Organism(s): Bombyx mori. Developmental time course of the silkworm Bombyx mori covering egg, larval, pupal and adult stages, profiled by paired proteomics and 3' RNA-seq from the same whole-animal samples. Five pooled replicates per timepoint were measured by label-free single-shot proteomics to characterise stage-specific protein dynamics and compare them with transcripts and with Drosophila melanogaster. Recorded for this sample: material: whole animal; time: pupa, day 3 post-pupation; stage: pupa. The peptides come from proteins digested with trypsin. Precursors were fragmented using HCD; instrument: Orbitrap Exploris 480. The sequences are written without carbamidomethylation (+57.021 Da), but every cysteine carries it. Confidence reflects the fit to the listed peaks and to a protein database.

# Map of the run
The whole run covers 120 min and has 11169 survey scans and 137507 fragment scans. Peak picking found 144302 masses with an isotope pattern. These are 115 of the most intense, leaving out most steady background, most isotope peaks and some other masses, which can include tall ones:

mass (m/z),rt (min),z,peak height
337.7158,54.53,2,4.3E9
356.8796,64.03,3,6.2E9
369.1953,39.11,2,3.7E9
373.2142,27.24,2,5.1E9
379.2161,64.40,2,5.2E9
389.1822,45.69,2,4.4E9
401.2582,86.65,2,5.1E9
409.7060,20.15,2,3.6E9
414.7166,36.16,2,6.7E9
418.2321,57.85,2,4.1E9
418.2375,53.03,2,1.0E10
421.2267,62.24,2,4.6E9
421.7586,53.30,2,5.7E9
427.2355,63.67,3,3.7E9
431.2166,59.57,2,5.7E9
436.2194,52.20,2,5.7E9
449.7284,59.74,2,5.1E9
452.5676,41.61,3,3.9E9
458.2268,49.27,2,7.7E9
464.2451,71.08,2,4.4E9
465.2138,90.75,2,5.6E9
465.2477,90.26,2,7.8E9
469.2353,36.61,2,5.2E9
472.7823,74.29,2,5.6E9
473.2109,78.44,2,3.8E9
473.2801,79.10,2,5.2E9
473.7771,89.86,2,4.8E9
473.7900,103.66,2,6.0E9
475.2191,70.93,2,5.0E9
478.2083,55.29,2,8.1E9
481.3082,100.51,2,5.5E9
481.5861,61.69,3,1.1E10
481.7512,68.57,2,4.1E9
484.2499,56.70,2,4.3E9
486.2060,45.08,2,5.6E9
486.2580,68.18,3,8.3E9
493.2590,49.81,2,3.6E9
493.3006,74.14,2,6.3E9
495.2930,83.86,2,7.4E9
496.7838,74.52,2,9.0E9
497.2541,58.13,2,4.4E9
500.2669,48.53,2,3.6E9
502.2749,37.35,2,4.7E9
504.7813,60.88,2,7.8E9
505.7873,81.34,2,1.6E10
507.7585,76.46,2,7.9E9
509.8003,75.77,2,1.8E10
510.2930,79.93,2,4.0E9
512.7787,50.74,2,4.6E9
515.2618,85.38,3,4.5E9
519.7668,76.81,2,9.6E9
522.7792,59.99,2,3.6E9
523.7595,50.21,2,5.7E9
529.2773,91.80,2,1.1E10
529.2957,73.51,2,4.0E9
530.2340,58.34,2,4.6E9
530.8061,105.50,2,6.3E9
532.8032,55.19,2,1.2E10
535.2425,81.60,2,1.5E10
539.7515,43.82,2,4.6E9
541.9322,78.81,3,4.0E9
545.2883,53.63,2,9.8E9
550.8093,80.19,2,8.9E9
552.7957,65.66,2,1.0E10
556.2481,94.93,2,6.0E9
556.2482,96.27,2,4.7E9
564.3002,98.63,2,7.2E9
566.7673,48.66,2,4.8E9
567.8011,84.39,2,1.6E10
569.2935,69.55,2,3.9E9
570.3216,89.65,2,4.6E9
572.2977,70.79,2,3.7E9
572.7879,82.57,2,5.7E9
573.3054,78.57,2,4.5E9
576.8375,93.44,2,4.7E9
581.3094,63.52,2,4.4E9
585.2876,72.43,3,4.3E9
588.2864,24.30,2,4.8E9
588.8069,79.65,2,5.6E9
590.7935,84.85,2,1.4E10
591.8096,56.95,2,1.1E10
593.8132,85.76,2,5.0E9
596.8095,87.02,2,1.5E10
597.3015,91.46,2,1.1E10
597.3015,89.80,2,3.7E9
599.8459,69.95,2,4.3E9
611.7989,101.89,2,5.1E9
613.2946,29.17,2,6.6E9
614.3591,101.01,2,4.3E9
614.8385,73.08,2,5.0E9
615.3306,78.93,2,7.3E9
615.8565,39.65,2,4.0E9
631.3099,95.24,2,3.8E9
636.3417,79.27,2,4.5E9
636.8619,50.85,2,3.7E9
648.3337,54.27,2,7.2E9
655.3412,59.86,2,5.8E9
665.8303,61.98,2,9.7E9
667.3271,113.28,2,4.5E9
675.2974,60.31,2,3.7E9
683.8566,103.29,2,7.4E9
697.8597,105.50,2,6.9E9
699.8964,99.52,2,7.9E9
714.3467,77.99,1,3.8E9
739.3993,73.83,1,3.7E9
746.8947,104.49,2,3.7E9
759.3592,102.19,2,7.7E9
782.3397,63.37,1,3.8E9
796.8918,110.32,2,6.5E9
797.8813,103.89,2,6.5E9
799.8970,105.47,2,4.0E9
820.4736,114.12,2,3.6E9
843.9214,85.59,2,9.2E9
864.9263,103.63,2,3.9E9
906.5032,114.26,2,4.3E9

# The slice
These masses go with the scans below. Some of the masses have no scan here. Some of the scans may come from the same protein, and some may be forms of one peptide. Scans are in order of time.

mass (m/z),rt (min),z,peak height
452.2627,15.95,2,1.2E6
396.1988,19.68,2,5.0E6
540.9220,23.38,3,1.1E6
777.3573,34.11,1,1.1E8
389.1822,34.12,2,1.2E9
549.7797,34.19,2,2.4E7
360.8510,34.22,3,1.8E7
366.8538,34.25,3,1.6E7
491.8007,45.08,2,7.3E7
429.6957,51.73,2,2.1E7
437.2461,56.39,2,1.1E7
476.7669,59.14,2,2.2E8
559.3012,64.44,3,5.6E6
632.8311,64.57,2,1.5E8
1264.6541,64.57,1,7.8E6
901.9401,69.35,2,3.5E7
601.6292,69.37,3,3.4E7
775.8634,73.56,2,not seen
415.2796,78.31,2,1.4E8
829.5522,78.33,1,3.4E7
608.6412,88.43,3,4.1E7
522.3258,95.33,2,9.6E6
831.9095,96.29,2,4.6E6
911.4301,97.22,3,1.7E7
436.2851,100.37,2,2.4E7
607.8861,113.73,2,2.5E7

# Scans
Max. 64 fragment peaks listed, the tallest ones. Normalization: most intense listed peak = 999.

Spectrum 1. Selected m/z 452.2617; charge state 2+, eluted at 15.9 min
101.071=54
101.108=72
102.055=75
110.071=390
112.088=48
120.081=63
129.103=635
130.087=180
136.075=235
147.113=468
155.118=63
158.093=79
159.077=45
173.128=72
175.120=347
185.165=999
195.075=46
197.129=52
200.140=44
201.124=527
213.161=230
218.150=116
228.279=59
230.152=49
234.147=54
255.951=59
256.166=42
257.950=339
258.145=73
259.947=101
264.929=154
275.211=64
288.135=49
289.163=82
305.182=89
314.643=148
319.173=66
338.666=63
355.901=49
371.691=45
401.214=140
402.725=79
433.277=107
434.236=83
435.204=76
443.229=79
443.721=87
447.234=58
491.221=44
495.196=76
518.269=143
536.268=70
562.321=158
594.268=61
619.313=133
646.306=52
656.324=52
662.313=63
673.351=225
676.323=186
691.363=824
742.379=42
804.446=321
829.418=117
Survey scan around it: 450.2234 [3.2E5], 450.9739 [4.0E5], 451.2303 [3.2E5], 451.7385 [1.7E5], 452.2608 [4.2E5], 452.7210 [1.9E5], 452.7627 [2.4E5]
Best match: VIEEGTKK
Match confidence: near certain, 99%
Source protein: Uncharacterized protein (A0A8R2QYI5)
Fragment ions:
101.108 → immonium K
102.055 → immonium E
129.103 → y1-H2O+
130.087 → y1-NH3+
147.113 → y1+
185.165 → a2+
213.161 → b2+
275.211 → y2+
402.725 → y7++
433.277 → y4+
562.321 → y5+
673.351 → y6-H2O+
691.363 → y6+
804.446 → y7+

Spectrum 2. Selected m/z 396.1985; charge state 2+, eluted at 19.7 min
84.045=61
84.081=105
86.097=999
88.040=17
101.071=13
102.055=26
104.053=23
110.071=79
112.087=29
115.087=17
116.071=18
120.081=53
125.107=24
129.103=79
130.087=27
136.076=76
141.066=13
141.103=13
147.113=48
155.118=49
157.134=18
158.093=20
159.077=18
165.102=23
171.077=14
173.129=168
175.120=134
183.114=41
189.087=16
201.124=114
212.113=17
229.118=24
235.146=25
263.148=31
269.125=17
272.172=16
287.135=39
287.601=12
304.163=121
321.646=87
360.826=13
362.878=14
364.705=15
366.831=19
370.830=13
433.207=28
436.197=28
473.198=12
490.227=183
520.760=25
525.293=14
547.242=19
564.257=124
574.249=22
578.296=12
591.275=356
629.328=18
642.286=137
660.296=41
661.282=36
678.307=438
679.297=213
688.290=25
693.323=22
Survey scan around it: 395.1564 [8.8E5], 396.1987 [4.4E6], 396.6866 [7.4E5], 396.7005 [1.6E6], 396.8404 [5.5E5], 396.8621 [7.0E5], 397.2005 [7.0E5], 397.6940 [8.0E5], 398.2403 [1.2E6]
Best match: LSTGEER
Match confidence: near certain, 99%
Source protein: Fumarylacetoacetase (693082, Q2F699)
Fragment ions:
84.045 → immonium E-H2O
86.097 → immonium L/I
102.055 → immonium E
112.087 → immonium R-NH3
141.066 → int TG-H2O
158.093 → y1-NH3+
159.077 → int TG
171.077 → int ST-H2O
173.129 → a2+
175.120 → y1+
183.114 → b2-H2O+
189.087 → int ST
201.124 → b2+
287.135 → y2-NH3+
304.163 → y2+
433.207 → y3+
473.198 → y4-NH3+
490.227 → y4+
574.249 → y5-NH3+
591.275 → y5+
660.296 → y6-H2O+
661.282 → y6-NH3+
678.307 → y6+

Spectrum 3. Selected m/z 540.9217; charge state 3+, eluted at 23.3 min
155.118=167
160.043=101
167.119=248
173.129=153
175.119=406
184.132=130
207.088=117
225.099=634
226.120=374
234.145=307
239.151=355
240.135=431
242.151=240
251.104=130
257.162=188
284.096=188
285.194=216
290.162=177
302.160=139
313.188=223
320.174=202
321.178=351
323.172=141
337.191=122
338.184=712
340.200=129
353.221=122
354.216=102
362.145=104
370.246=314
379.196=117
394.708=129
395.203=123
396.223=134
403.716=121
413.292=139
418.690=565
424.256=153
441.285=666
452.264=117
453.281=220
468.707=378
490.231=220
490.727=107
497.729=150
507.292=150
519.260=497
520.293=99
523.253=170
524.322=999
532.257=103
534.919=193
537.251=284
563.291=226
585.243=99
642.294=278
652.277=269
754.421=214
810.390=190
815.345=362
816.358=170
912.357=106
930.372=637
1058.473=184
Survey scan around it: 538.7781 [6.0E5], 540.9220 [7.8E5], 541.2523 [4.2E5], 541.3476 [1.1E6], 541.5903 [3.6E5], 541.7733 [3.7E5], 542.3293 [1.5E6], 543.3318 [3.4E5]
Best match: HSLPQKDYDTDSSK
Match confidence: near certain, 99%
Source protein: Uncharacterized protein (A0A8R2QYI5)
Fragment ions:
207.088 → b2-H2O+
225.099 → b2+
234.145 → y2+
320.174 → b3-H2O+
321.178 → y3+
337.191 → b6-H2O++
338.184 → b3+
354.216 → int PQK
394.708 → b7-H2O++
395.203 → b7-NH3++
403.716 → b7++
534.919 → prec-H2O+++
537.251 → y5+
563.291 → b5+
642.294 → y11++
652.277 → y6+
815.345 → y7+
912.357 → y8-H2O+
930.372 → y8+
1058.473 → y9+

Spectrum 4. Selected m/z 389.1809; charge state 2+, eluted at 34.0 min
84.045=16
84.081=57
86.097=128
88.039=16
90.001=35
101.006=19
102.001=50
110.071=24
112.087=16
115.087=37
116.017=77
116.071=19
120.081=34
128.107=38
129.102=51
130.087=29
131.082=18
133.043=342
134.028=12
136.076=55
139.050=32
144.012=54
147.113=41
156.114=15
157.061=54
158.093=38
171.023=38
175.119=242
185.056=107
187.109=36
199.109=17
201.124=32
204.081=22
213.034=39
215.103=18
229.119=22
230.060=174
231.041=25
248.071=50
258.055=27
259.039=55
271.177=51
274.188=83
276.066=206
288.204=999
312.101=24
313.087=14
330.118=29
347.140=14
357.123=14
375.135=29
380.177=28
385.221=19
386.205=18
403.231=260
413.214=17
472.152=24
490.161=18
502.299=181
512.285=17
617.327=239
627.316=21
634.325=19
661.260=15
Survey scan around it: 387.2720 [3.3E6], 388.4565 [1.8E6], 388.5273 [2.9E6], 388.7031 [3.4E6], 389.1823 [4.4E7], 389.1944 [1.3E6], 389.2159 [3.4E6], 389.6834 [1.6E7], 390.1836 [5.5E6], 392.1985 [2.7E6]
Best match: CDAANVK
Match confidence: very likely, 90%
Source protein: Atos-like conserved domain-containing protein (A0A8R2QXV9)
Fragment ions:
84.081 → immonium K-NH3
88.039 → immonium D
129.102 → y1-H2O+
130.087 → y1-NH3+
133.043 → a1+
147.113 → y1+
248.071 → a2+
258.055 → b2-H2O+
276.066 → b2+
380.177 → prec-H2O++
502.299 → y5+
617.327 → y6+

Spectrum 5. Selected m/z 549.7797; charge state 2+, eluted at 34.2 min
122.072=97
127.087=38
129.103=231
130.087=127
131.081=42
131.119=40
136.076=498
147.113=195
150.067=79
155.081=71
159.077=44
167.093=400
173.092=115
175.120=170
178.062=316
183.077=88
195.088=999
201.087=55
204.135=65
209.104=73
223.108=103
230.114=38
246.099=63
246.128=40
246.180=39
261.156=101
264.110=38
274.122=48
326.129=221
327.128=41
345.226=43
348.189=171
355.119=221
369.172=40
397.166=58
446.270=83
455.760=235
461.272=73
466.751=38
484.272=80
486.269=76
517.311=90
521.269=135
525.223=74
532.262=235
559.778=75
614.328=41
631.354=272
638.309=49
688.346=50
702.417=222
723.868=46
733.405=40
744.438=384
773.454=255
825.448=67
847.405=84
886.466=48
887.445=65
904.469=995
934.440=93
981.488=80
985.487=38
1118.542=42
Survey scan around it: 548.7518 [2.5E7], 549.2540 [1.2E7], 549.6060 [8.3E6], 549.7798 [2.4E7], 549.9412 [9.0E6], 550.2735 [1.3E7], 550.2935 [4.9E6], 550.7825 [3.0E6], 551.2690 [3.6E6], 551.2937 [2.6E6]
Best match: GHCLNATGLR
Match confidence: near certain, 99%
Source protein: Fumarylacetoacetase (693082, Q2F699)
Fragment ions:
131.081 → int TG-CO
155.081 → int AT-H2O
159.077 → int TG
167.093 → a2+
173.092 → int AT
175.120 → y1+
195.088 → b2+
230.114 → int ATG
246.128 → int CL-CO
274.122 → int CL
327.128 → a3+
345.226 → y3+
355.119 → b3+
446.270 → y4+
517.311 → y5+
521.269 → y9++
614.328 → y6-NH3+
631.354 → y6+
744.438 → y7+
886.466 → y8-H2O+
887.445 → y8-NH3+
904.469 → y8+
Likely co-fragmented peptide: MGHAGAIISGGK [z=2] - y1+ 147.113, y2+ 204.135, y3+ 261.156, b3+ 326.129, y4+ 348.189, b4+ 397.166, y5+ 461.272, b6+ 525.223, b7+ 638.309, y8+ 702.417, y9+ 773.454

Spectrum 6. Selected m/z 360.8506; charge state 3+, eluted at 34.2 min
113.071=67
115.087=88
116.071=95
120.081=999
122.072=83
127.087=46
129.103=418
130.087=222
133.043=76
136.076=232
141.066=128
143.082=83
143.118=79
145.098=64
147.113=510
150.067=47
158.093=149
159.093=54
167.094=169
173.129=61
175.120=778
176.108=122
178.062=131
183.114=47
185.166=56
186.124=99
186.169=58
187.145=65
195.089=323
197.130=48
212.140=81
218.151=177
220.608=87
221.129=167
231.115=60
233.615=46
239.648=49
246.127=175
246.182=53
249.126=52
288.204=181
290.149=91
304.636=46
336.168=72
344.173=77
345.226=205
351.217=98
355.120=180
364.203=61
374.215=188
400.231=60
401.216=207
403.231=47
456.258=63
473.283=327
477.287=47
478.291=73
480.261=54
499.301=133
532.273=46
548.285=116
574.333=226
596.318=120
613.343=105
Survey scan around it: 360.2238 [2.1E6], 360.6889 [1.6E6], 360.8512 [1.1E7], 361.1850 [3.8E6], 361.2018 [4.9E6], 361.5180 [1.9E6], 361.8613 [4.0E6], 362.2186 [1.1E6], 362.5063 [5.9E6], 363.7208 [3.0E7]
Compared with scan 5, this peptide measures about 18.01 Da lighter. Shared peaks include that scan's b2+, b3+, y1+ and y3+. Shifted by that mass: that scan's y5+ to 499.301, y6+ to 613.343.
Best match: GHCLNAT(-h2o)GLR
Match confidence: very likely, 85%
Source protein: Fumarylacetoacetase (693082, Q2F699)
Fragment ions:
133.043 → immonium C(cam)
158.093 → y1-NH3+
167.094 → a2+
175.120 → y1+
178.062 → b3++
195.089 → b2+
288.204 → y2+
345.226 → y3+
355.120 → b3+
499.301 → y5+
596.318 → y6-NH3+
613.343 → y6+

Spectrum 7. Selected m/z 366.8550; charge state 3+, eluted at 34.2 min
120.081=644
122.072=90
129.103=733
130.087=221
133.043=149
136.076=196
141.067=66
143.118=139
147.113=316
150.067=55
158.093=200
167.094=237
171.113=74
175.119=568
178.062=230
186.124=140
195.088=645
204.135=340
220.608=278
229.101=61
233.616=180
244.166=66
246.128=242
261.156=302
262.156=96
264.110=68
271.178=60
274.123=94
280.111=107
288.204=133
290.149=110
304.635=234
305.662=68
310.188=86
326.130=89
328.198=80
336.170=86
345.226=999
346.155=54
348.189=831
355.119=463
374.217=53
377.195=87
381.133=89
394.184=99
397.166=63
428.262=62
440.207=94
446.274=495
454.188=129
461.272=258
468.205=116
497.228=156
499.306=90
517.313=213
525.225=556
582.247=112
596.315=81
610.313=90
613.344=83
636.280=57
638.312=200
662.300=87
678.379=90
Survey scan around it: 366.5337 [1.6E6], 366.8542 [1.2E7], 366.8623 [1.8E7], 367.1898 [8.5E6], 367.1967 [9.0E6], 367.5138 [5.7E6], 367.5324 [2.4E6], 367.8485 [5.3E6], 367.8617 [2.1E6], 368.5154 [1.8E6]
The same neutral mass as scan 5, in a different charge state and at about the same time. Recurring here: that scan's b2+, b3+, y1+, y3+, y4+ and y5+.
Best match: GHCLNATGLR
Match confidence: near certain, 99%
Source protein: Fumarylacetoacetase (693082, Q2F699)
Fragment ions:
133.043 → immonium C(cam)
158.093 → y1-NH3+
167.094 → a2+
175.119 → y1+
178.062 → b3++
195.088 → b2+
271.178 → y2-NH3+
288.204 → y2+
328.198 → y3-NH3+
345.226 → y3+
355.119 → b3+
428.262 → y4-H2O+
440.207 → a4+
446.274 → y4+
468.205 → b4+
517.313 → y5+
582.247 → b5+
613.344 → y6-H2O+
Likely co-fragmented peptide: MGHAGAIISGGK [z=3] - y1+ 147.113, y2+ 204.135, y3+ 261.156, b3+ 326.130, y4+ 348.189, b4+ 397.166, b5+ 454.188, y5+ 461.272, b6+ 525.225, b7+ 638.312

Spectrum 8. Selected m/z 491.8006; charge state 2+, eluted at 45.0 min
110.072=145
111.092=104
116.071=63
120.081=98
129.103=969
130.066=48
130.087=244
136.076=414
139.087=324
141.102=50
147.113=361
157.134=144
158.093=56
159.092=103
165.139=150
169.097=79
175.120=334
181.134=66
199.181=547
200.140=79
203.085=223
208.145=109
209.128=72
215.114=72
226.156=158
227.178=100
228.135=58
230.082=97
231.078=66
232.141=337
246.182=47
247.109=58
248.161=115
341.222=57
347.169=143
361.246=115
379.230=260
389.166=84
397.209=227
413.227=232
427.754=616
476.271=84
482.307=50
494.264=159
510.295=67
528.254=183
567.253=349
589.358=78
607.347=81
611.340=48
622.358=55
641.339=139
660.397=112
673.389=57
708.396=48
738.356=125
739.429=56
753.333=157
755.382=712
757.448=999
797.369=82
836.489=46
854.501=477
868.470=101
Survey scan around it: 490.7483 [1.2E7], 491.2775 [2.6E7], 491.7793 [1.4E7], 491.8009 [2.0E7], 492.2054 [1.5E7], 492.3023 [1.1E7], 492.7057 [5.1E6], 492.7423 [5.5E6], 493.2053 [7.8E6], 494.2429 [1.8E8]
Best match: KPPALDLTK
Match confidence: near certain, 99%
Source protein: LDLR chaperone boca (101745690, A0A8R2AQU8)
Fragment ions:
129.103 → y1-H2O+
130.087 → y1-NH3+
147.113 → y1+
208.145 → b2-H2O+
209.128 → b2-NH3+
226.156 → b2+
248.161 → y2+
361.246 → y3+
379.230 → y7++
397.209 → int PALD
427.754 → y8++
476.271 → y4+
494.264 → int PPALD
510.295 → int PALDL
589.358 → y5+
607.347 → int PPALDL
611.340 → int PALDLT
622.358 → b6+
660.397 → y6+
757.448 → y7+
836.489 → b8+
854.501 → y8+
Likely co-fragmented peptide: LINLDTHR [z=2] - y1+ 175.120, b2+ 227.178, b3+ 341.222, y3+ 413.227, y4+ 528.254, y5+ 641.339, y6+ 755.382, y7+ 868.470

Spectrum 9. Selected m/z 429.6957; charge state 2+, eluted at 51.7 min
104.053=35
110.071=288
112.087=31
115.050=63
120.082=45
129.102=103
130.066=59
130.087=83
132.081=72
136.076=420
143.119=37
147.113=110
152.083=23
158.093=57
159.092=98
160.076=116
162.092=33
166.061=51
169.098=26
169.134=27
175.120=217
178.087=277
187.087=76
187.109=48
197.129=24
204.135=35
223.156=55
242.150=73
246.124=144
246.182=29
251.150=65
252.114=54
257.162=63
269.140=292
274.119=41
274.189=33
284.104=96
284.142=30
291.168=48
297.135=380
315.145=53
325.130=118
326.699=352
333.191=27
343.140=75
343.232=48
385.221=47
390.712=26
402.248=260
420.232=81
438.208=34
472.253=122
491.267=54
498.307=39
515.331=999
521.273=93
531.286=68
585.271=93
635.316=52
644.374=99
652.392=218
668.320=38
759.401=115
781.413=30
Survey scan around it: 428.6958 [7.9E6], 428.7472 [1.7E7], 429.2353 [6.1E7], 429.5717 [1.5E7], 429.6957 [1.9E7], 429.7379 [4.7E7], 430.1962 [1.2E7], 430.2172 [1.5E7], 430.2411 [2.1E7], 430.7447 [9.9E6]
Best match: SWFM(ox)SGK
Match confidence: very likely, 85%
Source protein: Uncharacterized protein (A0A8R2QYI5)
Fragment ions:
104.053 → immonium M
120.082 → immonium F
129.102 → y1-H2O+
130.087 → y1-NH3+
147.113 → y1+
159.092 → immonium W
187.109 → y2-NH3+
204.135 → y2+
246.124 → a2+
274.119 → b2+
291.168 → y3+
438.208 → y4+
521.273 → y5-CH4SO+
585.271 → y5+

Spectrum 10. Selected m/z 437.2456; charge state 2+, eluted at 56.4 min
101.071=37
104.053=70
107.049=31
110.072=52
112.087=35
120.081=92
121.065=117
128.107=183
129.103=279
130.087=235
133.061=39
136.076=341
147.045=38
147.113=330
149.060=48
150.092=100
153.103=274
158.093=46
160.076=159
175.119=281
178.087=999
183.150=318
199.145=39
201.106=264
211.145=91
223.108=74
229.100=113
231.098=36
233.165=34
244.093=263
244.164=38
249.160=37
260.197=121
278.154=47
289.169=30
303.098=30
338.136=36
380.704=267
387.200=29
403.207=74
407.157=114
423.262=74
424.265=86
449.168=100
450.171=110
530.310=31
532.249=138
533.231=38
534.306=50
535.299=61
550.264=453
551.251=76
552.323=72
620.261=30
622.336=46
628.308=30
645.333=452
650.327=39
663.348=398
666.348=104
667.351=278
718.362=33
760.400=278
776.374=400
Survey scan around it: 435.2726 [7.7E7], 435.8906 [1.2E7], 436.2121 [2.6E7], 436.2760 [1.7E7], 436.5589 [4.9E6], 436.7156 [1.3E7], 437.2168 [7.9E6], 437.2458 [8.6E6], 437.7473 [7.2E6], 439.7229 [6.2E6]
Best match: IPIYRPD
Match confidence: very likely, 95%
Source protein: Golgin subfamily A member 7/ERF4 domain-containing protein (101743898, A0A8R2ATT9)
Fragment ions:
112.087 → immonium R-NH3
136.076 → immonium Y
183.150 → a2+
211.145 → b2+
231.098 → y2+
380.704 → y6++
387.200 → y3+
530.310 → int PIYR
532.249 → y4-H2O+
550.264 → y4+
645.333 → y5-H2O+
663.348 → y5+
760.400 → y6+

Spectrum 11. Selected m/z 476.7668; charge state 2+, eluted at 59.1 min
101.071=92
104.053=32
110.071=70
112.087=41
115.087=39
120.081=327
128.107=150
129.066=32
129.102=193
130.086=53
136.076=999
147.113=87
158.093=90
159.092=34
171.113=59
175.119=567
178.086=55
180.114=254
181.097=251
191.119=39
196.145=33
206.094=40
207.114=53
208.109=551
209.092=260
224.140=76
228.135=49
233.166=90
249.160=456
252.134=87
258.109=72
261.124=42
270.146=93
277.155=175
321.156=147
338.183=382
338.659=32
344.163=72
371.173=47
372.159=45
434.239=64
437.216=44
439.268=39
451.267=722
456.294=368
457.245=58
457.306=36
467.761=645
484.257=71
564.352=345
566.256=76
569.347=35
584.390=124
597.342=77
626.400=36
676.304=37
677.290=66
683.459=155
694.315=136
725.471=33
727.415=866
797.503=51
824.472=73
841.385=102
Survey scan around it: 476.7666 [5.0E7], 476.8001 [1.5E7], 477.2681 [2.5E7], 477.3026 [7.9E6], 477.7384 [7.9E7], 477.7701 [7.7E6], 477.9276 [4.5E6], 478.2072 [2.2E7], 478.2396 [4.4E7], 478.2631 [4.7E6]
Best match: QPYIIYR
Match confidence: near certain, 99%
Source protein: a variant or close relative of Uncharacterized protein (A0A8R2QYI5)
Fragment ions:
101.071 → a1+
112.087 → immonium R-NH3
136.076 → immonium Y
158.093 → y1-NH3+
175.119 → y1+
208.109 → b2-H2O+
209.092 → b2-NH3+
249.160 → int YI-CO
261.124 → int PY
277.155 → int YI
321.156 → y2-NH3+
338.183 → y2+
371.173 → b3-H2O+
372.159 → b3-NH3+
434.239 → y3-NH3+
451.267 → y3+
467.761 → prec-H2O++
484.257 → b4-H2O+
564.352 → y4+
597.342 → b5-H2O+
727.415 → y5+
824.472 → y6+
Likely co-fragmented peptide: IFQEFDR [z=2] - y3+ 437.216, y4+ 566.256, y5+ 694.315, y6+ 841.385

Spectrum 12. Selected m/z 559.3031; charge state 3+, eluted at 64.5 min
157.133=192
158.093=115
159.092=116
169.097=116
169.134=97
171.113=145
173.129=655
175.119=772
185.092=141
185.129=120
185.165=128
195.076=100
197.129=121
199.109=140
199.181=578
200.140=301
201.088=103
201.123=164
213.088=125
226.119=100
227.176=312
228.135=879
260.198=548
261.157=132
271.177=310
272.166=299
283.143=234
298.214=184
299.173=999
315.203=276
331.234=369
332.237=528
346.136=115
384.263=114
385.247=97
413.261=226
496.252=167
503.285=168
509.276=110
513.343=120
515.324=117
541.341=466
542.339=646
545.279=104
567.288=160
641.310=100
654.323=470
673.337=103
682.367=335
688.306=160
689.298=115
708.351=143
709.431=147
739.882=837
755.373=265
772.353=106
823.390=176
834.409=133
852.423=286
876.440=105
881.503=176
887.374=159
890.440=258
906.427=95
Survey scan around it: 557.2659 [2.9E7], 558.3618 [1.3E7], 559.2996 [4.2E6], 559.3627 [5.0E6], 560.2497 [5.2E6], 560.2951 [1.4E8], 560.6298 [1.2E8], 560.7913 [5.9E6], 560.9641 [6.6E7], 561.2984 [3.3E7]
Best match: KIEGLPANPTSASFSR with an M+1 precursor
Match confidence: near certain, 99%
Source protein: Uncharacterized protein (A0A8R2QYI5)
Fragment ions:
158.093 → y1-NH3+
175.119 → y1+
496.252 → y4+
513.343 → a5+
541.341 → b5+
567.288 → y5+
654.323 → y6+
708.351 → y14-H2O++
709.431 → b7+
755.373 → y7+
834.409 → y8-H2O+
852.423 → y8+

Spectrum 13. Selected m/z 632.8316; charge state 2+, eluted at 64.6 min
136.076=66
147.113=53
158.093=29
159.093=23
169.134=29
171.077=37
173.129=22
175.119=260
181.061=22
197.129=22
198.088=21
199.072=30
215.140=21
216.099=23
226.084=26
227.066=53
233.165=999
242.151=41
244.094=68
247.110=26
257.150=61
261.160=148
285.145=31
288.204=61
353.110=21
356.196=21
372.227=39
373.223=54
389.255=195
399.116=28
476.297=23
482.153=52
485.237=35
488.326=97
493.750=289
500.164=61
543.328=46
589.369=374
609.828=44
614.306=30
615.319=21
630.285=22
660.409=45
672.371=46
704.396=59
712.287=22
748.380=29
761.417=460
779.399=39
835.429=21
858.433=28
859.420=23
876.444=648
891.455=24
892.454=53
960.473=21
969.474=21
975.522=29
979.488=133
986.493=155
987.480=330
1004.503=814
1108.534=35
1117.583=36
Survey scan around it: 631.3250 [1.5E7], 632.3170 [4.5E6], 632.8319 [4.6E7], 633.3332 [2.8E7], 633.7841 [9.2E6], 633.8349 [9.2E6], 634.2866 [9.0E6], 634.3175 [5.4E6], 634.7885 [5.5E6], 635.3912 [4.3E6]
Best match: FIQDGDTVTLR
Match confidence: near certain, 99%
Source protein: Fumarylacetoacetase (693082, Q2F699)
Fragment ions:
158.093 → y1-NH3+
175.119 → y1+
197.129 → int TL-H2O
215.140 → int TL
216.099 → int QD-CO
233.165 → a2+
242.151 → int IQ
244.094 → int QD
261.160 → b2+
288.204 → y2+
372.227 → y3-NH3+
389.255 → y3+
488.326 → y4+
493.750 → y9-H2O++
589.369 → y5+
704.396 → y6+
761.417 → y7+
858.433 → y8-H2O+
859.420 → y8-NH3+
876.444 → y8+
986.493 → y9-H2O+
987.480 → y9-NH3+
1004.503 → y9+
1117.583 → y10+

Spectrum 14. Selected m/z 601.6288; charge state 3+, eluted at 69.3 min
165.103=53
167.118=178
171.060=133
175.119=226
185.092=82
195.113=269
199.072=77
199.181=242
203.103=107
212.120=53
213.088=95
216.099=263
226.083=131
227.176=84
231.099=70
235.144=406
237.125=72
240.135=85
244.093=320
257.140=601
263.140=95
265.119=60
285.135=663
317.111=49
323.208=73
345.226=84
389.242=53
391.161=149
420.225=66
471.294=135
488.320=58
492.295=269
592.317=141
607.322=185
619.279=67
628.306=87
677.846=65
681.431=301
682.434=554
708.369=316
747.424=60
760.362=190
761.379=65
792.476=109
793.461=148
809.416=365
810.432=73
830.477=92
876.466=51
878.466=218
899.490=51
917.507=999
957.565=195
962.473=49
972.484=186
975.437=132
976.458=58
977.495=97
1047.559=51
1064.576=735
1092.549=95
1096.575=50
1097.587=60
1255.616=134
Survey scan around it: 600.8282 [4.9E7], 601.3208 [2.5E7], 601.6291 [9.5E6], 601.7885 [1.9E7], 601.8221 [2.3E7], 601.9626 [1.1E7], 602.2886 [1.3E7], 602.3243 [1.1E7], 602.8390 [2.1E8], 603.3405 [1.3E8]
Best match: DGIYVYDTETEKLEK
Match confidence: very likely, 90%
Source protein: Uncharacterized protein (A0A8R2QYI5)
Fragment ions:
389.242 → y3+
628.306 → y10++
677.846 → y11++
747.424 → y6+
876.466 → y7+
1092.549 → y9+
1255.616 → y10+
Likely co-fragmented peptide: ETYTTDFGIR [z=2] - y1+ 175.119, b2+ 231.099, y3+ 345.226, y4+ 492.295, y5+ 607.322, y6+ 708.369, y7+ 809.416, y8+ 972.484

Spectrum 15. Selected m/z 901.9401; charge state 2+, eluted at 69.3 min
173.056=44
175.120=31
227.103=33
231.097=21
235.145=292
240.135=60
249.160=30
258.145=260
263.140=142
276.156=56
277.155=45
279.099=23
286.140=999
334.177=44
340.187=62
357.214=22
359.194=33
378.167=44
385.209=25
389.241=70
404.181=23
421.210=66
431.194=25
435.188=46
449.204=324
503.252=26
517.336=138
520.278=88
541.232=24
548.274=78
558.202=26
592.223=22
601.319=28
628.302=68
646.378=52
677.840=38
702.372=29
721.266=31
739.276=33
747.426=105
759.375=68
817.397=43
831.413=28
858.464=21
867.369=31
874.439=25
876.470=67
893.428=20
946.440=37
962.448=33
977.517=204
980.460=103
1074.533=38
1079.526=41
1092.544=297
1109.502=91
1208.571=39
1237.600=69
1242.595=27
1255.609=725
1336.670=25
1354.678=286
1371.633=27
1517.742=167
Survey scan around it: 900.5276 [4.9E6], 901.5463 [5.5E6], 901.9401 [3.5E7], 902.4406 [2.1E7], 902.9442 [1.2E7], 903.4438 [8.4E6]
Same neutral mass as scan 14, in a different charge state and at about the same time. Recurring here: scan 14's y3+, y6+, y7+, y9+, y10+, y10++ and y11++.
Best match: DGIYVYDTETEKLEK
Match confidence: near certain, 99%
Source protein: Uncharacterized protein (A0A8R2QYI5)
Fragment ions:
173.056 → b2+
231.097 → int TE
235.145 → int YV-CO
249.160 → int IY-CO
258.145 → a3+
263.140 → int YV
276.156 → y2+
277.155 → int IY
279.099 → int YD
286.140 → b3+
334.177 → int GIY
359.194 → int TEK
378.167 → int VYD
389.241 → y3+
421.210 → a4+
431.194 → b4-H2O+
449.204 → b4+
517.336 → y4+
520.278 → a5+
541.232 → int YVYD
548.274 → b5+
628.302 → y10++
646.378 → y5+
677.840 → y11++
747.426 → y6+
759.375 → y12++
858.464 → y7-H2O+
876.470 → y7+
893.428 → prec-NH3++
977.517 → y8+
1074.533 → y9-H2O+
1092.544 → y9+
1237.600 → y10-H2O+
1255.609 → y10+
1336.670 → y11-H2O+
1354.678 → y11+
1517.742 → y12+

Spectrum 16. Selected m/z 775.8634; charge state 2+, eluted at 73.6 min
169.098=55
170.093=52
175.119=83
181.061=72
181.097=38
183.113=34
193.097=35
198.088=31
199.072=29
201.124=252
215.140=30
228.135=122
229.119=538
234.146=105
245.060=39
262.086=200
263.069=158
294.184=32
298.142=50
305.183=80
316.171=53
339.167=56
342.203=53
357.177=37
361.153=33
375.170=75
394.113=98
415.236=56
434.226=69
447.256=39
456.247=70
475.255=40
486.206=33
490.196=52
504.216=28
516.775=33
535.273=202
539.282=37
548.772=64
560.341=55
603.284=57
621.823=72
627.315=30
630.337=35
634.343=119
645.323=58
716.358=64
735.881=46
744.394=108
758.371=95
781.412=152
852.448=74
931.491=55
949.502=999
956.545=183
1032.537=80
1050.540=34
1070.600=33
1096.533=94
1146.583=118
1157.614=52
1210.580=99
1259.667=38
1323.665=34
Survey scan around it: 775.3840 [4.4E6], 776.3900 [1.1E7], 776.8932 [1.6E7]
Best match: M(ox)DMSNPEAVLQATK
Match confidence: very likely, 90%
Source protein: LDLR chaperone boca (101745690, A0A8R2AQU8)
Fragment ions:
199.072 → b2-CH4SO+
245.060 → b2-H2O+
263.069 → b2+
394.113 → b3+
447.256 → y4+
560.341 → y5+
956.545 → y9+
1070.600 → y10+
1157.614 → y11+
Likely co-fragmented peptide: VEINM(ox)PAFVTEASK [z=2] - b2+ 229.119, y2+ 234.146, y3+ 305.183, b3+ 342.203, y4+ 434.226, b4+ 456.247, y5+ 535.273, b5+ 603.284, y6+ 634.343, y7+ 781.412, y8+ 852.448, y9+ 949.502, y10+ 1096.533, y11+ 1210.580, y12+ 1323.665

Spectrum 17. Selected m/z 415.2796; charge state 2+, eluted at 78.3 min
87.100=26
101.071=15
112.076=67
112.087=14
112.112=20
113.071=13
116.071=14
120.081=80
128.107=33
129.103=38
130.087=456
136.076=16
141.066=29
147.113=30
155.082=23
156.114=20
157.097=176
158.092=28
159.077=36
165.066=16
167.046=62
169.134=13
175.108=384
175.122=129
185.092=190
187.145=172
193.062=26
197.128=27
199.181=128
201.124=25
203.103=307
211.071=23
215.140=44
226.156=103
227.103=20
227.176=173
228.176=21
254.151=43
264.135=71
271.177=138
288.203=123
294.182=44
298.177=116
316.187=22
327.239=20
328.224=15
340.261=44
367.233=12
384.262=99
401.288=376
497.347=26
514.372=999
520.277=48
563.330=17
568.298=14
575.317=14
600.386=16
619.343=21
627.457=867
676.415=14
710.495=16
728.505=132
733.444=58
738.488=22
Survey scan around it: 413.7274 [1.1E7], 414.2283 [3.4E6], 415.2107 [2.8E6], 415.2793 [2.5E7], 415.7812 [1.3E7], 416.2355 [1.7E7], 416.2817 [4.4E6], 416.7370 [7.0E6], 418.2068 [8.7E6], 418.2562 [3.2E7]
Best match: TTILILR
Match confidence: near certain, 99%
Source protein: a variant or close relative of Uncharacterized protein (A0A8R2QYI5)
Fragment ions:
112.087 → immonium R-NH3
158.092 → y1-NH3+
175.108 → a2+
175.122 → y1+
185.092 → b2-H2O+
187.145 → int TI-CO
197.128 → int TI-H2O
199.181 → int IL-CO
203.103 → b2+
215.140 → int TI
227.176 → int IL
271.177 → y2-NH3+
288.203 → y2+
298.177 → b3-H2O+
316.187 → b3+
328.224 → int TIL
340.261 → int ILI
384.262 → y3-NH3+
401.288 → y3+
497.347 → y4-NH3+
514.372 → y4+
627.457 → y5+
710.495 → y6-H2O+
728.505 → y6+

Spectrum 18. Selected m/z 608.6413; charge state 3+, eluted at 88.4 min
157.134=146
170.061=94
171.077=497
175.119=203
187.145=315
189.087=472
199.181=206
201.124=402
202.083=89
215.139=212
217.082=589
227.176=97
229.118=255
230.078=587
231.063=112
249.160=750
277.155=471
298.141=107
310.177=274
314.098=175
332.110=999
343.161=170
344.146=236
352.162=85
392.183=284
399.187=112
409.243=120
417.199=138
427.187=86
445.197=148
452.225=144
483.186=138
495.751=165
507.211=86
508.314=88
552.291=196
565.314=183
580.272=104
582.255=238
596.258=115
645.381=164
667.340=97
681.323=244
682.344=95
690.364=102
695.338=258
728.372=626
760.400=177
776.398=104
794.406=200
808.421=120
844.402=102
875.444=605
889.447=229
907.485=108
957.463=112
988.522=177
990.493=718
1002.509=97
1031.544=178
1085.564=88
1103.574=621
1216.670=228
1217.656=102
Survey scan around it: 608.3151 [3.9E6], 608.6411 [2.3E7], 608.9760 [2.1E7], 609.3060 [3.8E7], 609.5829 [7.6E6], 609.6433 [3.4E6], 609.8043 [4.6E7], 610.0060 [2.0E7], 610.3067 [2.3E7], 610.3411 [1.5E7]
Best match: TDDLYILTEDHVVYK
Match confidence: near certain, 99%
Source protein: Uncharacterized protein (A0A8R2QYI5)
Fragment ions:
189.087 → a2+
217.082 → b2+
310.177 → y2+
314.098 → b3-H2O+
332.110 → b3+
344.146 → int DDL
352.162 → int DHV
392.183 → int DLY
409.243 → y3+
417.199 → a4+
427.187 → b4-H2O+
445.197 → b4+
483.186 → int TEDH
495.751 → y8++
507.211 → int DDLY
508.314 → y4+
552.291 → y9++
645.381 → y5+
690.364 → y11++
760.400 → y6+
889.447 → y7+
990.493 → y8+
1085.564 → y9-H2O+
1103.574 → y9+
1216.670 → y10+
Likely co-fragmented peptide: DNLFYIYNR [z=2] - y1+ 175.119, b2+ 230.078, b3+ 343.161, y3+ 452.225, y4+ 565.314, y5+ 728.372, y6+ 875.444, y7+ 988.522

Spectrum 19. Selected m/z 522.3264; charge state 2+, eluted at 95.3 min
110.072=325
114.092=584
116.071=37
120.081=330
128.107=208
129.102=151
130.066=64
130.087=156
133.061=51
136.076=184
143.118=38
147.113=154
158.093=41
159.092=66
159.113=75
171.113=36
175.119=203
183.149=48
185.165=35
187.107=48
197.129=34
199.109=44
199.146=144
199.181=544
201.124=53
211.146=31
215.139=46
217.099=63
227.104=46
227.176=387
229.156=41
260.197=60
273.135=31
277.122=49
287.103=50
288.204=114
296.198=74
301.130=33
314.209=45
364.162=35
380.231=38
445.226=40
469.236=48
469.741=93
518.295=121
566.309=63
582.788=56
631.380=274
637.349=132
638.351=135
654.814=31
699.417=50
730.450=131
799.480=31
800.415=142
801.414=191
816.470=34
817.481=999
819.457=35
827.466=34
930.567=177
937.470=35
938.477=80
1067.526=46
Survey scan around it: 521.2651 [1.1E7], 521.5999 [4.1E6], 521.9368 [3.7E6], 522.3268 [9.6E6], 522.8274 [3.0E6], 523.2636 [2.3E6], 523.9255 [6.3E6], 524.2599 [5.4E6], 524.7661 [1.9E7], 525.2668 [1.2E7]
Best match: ILSVLTELR
Match confidence: near certain, 99%
Source protein: Ecdysone receptor (EcR, P49881)
Fragment ions:
158.093 → y1-NH3+
159.113 → int SV-CO
175.119 → y1+
187.107 → int SV
197.129 → int LT-H2O
199.181 → a2+
201.124 → int LS
215.139 → int LT
227.176 → b2+
288.204 → y2+
296.198 → b3-H2O+
314.209 → b3+
518.295 → y4+
631.380 → y5+
730.450 → y6+
817.481 → y7+
930.567 → y8+

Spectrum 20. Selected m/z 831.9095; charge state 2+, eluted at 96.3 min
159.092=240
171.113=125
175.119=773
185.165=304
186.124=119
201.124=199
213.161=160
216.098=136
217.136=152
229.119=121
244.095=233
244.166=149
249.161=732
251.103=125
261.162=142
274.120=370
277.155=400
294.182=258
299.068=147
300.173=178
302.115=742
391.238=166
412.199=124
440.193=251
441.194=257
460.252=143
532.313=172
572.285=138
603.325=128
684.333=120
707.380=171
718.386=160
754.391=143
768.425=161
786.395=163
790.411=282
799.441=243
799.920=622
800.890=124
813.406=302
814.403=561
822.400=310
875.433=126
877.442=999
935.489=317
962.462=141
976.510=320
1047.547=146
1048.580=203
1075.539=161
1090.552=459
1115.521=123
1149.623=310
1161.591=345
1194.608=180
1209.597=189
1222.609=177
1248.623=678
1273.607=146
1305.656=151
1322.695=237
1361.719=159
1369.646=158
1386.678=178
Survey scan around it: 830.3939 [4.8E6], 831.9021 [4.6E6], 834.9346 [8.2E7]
Best match: YLIDDDRAIFM(ox)FK
Match confidence: very likely, 90%
Source protein: LDLR chaperone boca (101745690, A0A8R2AQU8)
Fragment ions:
249.161 → a2+
277.155 → b2+
294.182 → y2+
799.920 → prec-CH4SO++
962.462 → b8+
1047.547 → a9+
1075.539 → b9+
1209.597 → y10-CH4SO+
1222.609 → b10+
1273.607 → y10+
1305.656 → b11-CH4SO+
1369.646 → b11+
1386.678 → y11+
Likely co-fragmented peptide: NEGTLTIIDTGIGMTK [z=2] - b2+ 244.095, y7+ 707.380, y8+ 822.400, y9+ 935.489, y10+ 1048.580, y11+ 1149.623

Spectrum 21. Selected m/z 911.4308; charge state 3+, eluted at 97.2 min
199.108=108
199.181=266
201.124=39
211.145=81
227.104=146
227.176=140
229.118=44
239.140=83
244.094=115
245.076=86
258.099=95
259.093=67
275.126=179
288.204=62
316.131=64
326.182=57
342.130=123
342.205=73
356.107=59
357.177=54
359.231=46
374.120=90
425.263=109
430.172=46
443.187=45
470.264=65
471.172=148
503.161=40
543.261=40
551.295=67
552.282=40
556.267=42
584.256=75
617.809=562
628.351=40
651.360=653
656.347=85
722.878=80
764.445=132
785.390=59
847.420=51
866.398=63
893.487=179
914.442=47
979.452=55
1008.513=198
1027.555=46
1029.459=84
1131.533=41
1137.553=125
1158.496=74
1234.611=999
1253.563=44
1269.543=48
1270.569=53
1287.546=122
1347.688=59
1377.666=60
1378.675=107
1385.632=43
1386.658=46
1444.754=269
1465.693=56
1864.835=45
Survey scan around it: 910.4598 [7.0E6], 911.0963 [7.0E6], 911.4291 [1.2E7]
Best match: LLDQWEEDEEPLPEDELPEHLR with an M+1 precursor
Match confidence: near certain, 99%
Source protein: LDLR chaperone boca (101745690, A0A8R2AQU8)
Fragment ions:
199.108 → int EP-CO
199.181 → a2+
201.124 → int LD-CO
211.145 → int PL
227.104 → int EP
227.176 → b2+
229.118 → int LD
244.094 → int DQ
245.076 → int ED
259.093 → int EE
288.204 → y2+
316.131 → int WE
326.182 → y5++
342.130 → int PED
342.205 → b3+
357.177 → int LDQ
374.120 → int EED
425.263 → y3+
430.172 → int DQW
470.264 → b4+
471.172 → int DEEP
503.161 → int EEDE
543.261 → int LDQW
584.256 → int PEDEL
617.809 → y10++
628.351 → a5+
651.360 → y5+
656.347 → b5+
722.878 → y12++
764.445 → y6+
785.390 → b6+
893.487 → y7+
914.442 → b7+
1008.513 → y8+
1029.459 → b8+
1131.533 → y18++
1137.553 → y9+
1158.496 → b9+
1234.611 → y10+
1269.543 → b10-H2O+
1270.569 → b21-NH3++
1287.546 → b10+
1347.688 → y11+
1444.754 → y12+

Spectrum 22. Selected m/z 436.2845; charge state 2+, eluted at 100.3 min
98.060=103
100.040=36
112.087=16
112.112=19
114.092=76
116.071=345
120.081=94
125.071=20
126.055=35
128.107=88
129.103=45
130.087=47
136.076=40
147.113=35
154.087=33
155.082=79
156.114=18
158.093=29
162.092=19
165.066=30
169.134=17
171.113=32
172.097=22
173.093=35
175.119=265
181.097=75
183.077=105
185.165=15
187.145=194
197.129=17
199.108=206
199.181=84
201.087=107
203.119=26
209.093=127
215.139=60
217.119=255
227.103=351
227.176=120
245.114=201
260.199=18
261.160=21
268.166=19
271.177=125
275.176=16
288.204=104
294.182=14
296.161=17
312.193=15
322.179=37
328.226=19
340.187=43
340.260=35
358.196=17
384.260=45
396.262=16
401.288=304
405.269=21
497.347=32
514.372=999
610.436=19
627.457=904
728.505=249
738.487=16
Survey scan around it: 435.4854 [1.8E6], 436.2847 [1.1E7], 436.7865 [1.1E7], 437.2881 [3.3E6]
Against scan 17, the neutral mass is about 42.01 Da heavier. Recurring here: that scan's y1+, y2+, y3+, y4+, y5+ and y6+. Moved by the same mass: that scan's b2+ to 245.114, b3+ to 358.196.
Best match: (ac)-TTILILR
Match confidence: very likely, 90%
Source protein: a variant or close relative of Uncharacterized protein (A0A8R2QYI5)
Fragment ions:
112.087 → immonium R-NH3
116.071 → a1+
158.093 → y1-NH3+
175.119 → y1+
187.145 → int TI-CO
197.129 → int TI-H2O
199.181 → int IL-CO
215.139 → int TI
217.119 → a2+
227.103 → b2-H2O+
227.176 → int IL
245.114 → b2+
271.177 → y2-NH3+
288.204 → y2+
328.226 → int TIL
340.187 → b3-H2O+
340.260 → int ILI
358.196 → b3+
384.260 → y3-NH3+
401.288 → y3+
497.347 → y4-NH3+
514.372 → y4+
610.436 → y5-NH3+
627.457 → y5+
728.505 → y6+

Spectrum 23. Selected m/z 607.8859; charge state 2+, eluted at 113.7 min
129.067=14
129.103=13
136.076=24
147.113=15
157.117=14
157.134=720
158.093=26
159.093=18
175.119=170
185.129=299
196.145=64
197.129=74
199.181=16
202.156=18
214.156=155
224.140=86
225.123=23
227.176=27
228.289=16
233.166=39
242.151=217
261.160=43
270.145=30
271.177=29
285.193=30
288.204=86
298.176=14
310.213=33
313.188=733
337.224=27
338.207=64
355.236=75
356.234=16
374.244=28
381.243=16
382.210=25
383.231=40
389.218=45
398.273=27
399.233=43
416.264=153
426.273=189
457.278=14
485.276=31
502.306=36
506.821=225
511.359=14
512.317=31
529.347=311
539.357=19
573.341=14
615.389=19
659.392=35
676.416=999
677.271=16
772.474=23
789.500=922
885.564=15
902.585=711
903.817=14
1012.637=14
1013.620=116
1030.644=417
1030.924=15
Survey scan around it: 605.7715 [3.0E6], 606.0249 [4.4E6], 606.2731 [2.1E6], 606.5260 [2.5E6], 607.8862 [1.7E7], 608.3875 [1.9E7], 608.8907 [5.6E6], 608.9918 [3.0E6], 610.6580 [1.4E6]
Best match: ALQLIFLQLR
Match confidence: near certain, 99%
Source protein: Uncharacterized protein (A0A8R2QYI5)
Fragment ions:
157.134 → a2+
158.093 → y1-NH3+
175.119 → y1+
185.129 → b2+
199.181 → int LI-CO
214.156 → int LQ-CO
227.176 → int LI
233.166 → int IF-CO
242.151 → int LQ
261.160 → int IF
271.177 → y2-NH3+
285.193 → a3+
288.204 → y2+
313.188 → b3+
355.236 → int LQL
374.244 → int LIF
389.218 → int FLQ
399.233 → y3-NH3+
416.264 → y3+
426.273 → b4+
502.306 → int QLIF
511.359 → a5+
512.317 → y4-NH3+
529.347 → y4+
539.357 → b5+
659.392 → y5-NH3+
676.416 → y5+
772.474 → y6-NH3+
789.500 → y6+
885.564 → y7-NH3+
902.585 → y7+
1013.620 → y8-NH3+
1030.644 → y8+

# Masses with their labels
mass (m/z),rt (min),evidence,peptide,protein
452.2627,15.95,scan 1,VIEEGTKK,Uncharacterized protein (A0A8R2QYI5)
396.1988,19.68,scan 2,LSTGEER,Fumarylacetoacetase (Q2F699)
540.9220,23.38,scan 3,HSLPQKDYDTDSSK,Uncharacterized protein (A0A8R2QYI5)
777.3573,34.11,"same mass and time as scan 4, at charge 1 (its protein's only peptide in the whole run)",CDAANVK,Atos-like conserved domain-containing protein (A0A8R2QXV9) (rests on one peptide)
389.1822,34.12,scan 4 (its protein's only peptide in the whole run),CDAANVK,Atos-like conserved domain-containing protein (A0A8R2QXV9) (rests on one peptide)
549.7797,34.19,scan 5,GHCLNATGLR,Fumarylacetoacetase (Q2F699)
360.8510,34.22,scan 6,GHCLNAT(-h2o)GLR,Fumarylacetoacetase (Q2F699)
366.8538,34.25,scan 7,GHCLNATGLR,Fumarylacetoacetase (Q2F699)
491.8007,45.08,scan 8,KPPALDLTK,LDLR chaperone boca (A0A8R2AQU8)
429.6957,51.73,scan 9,SWFM(ox)SGK,Uncharacterized protein (A0A8R2QYI5)
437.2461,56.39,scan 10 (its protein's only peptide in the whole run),IPIYRPD,Golgin subfamily A member 7/ERF4 domain-containing protein (A0A8R2ATT9) (rests on one peptide)
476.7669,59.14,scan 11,QPYIIYR,a variant or close relative of Uncharacterized protein (A0A8R2QYI5)
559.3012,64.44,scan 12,KIEGLPANPTSASFSR with an M+1 precursor,Uncharacterized protein (A0A8R2QYI5)
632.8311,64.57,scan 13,FIQDGDTVTLR,Fumarylacetoacetase (Q2F699)
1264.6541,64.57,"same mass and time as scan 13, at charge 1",FIQDGDTVTLR,Fumarylacetoacetase (Q2F699)
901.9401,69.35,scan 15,DGIYVYDTETEKLEK,Uncharacterized protein (A0A8R2QYI5)
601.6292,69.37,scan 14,DGIYVYDTETEKLEK,Uncharacterized protein (A0A8R2QYI5)
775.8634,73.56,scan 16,M(ox)DMSNPEAVLQATK,LDLR chaperone boca (A0A8R2AQU8)
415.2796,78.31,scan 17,TTILILR,a variant or close relative of Uncharacterized protein (A0A8R2QYI5)
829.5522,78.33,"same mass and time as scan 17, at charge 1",TTILILR,a variant or close relative of Uncharacterized protein (A0A8R2QYI5)
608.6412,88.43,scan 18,TDDLYILTEDHVVYK,Uncharacterized protein (A0A8R2QYI5)
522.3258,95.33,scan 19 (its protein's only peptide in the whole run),ILSVLTELR,EcR (rests on one peptide)
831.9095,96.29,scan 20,YLIDDDRAIFM(ox)FK,LDLR chaperone boca (A0A8R2AQU8)
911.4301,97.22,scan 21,LLDQWEEDEEPLPEDELPEHLR with an M+1 precursor,LDLR chaperone boca (A0A8R2AQU8)
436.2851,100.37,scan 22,(ac)-TTILILR,a variant or close relative of Uncharacterized protein (A0A8R2QYI5)
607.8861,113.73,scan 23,ALQLIFLQLR,Uncharacterized protein (A0A8R2QYI5)

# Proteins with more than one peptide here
- Scans 1, 3, 9, 11, 12, 14, 15, 17, 18, 22 and 23: 9 peptides of Uncharacterized protein (A0A8R2QYI5) or of its close relatives.
- Scans 2, 5, 6, 7 and 13: 3 peptides of Fumarylacetoacetase (693082, Q2F699). These scans cover residues 377-383 and 385-405 of its 423 residues.
- Scans 8, 16, 20 and 21: 4 peptides of LDLR chaperone boca (101745690, A0A8R2AQU8). These scans cover residues 43-87 and 128-140 of its 184 residues.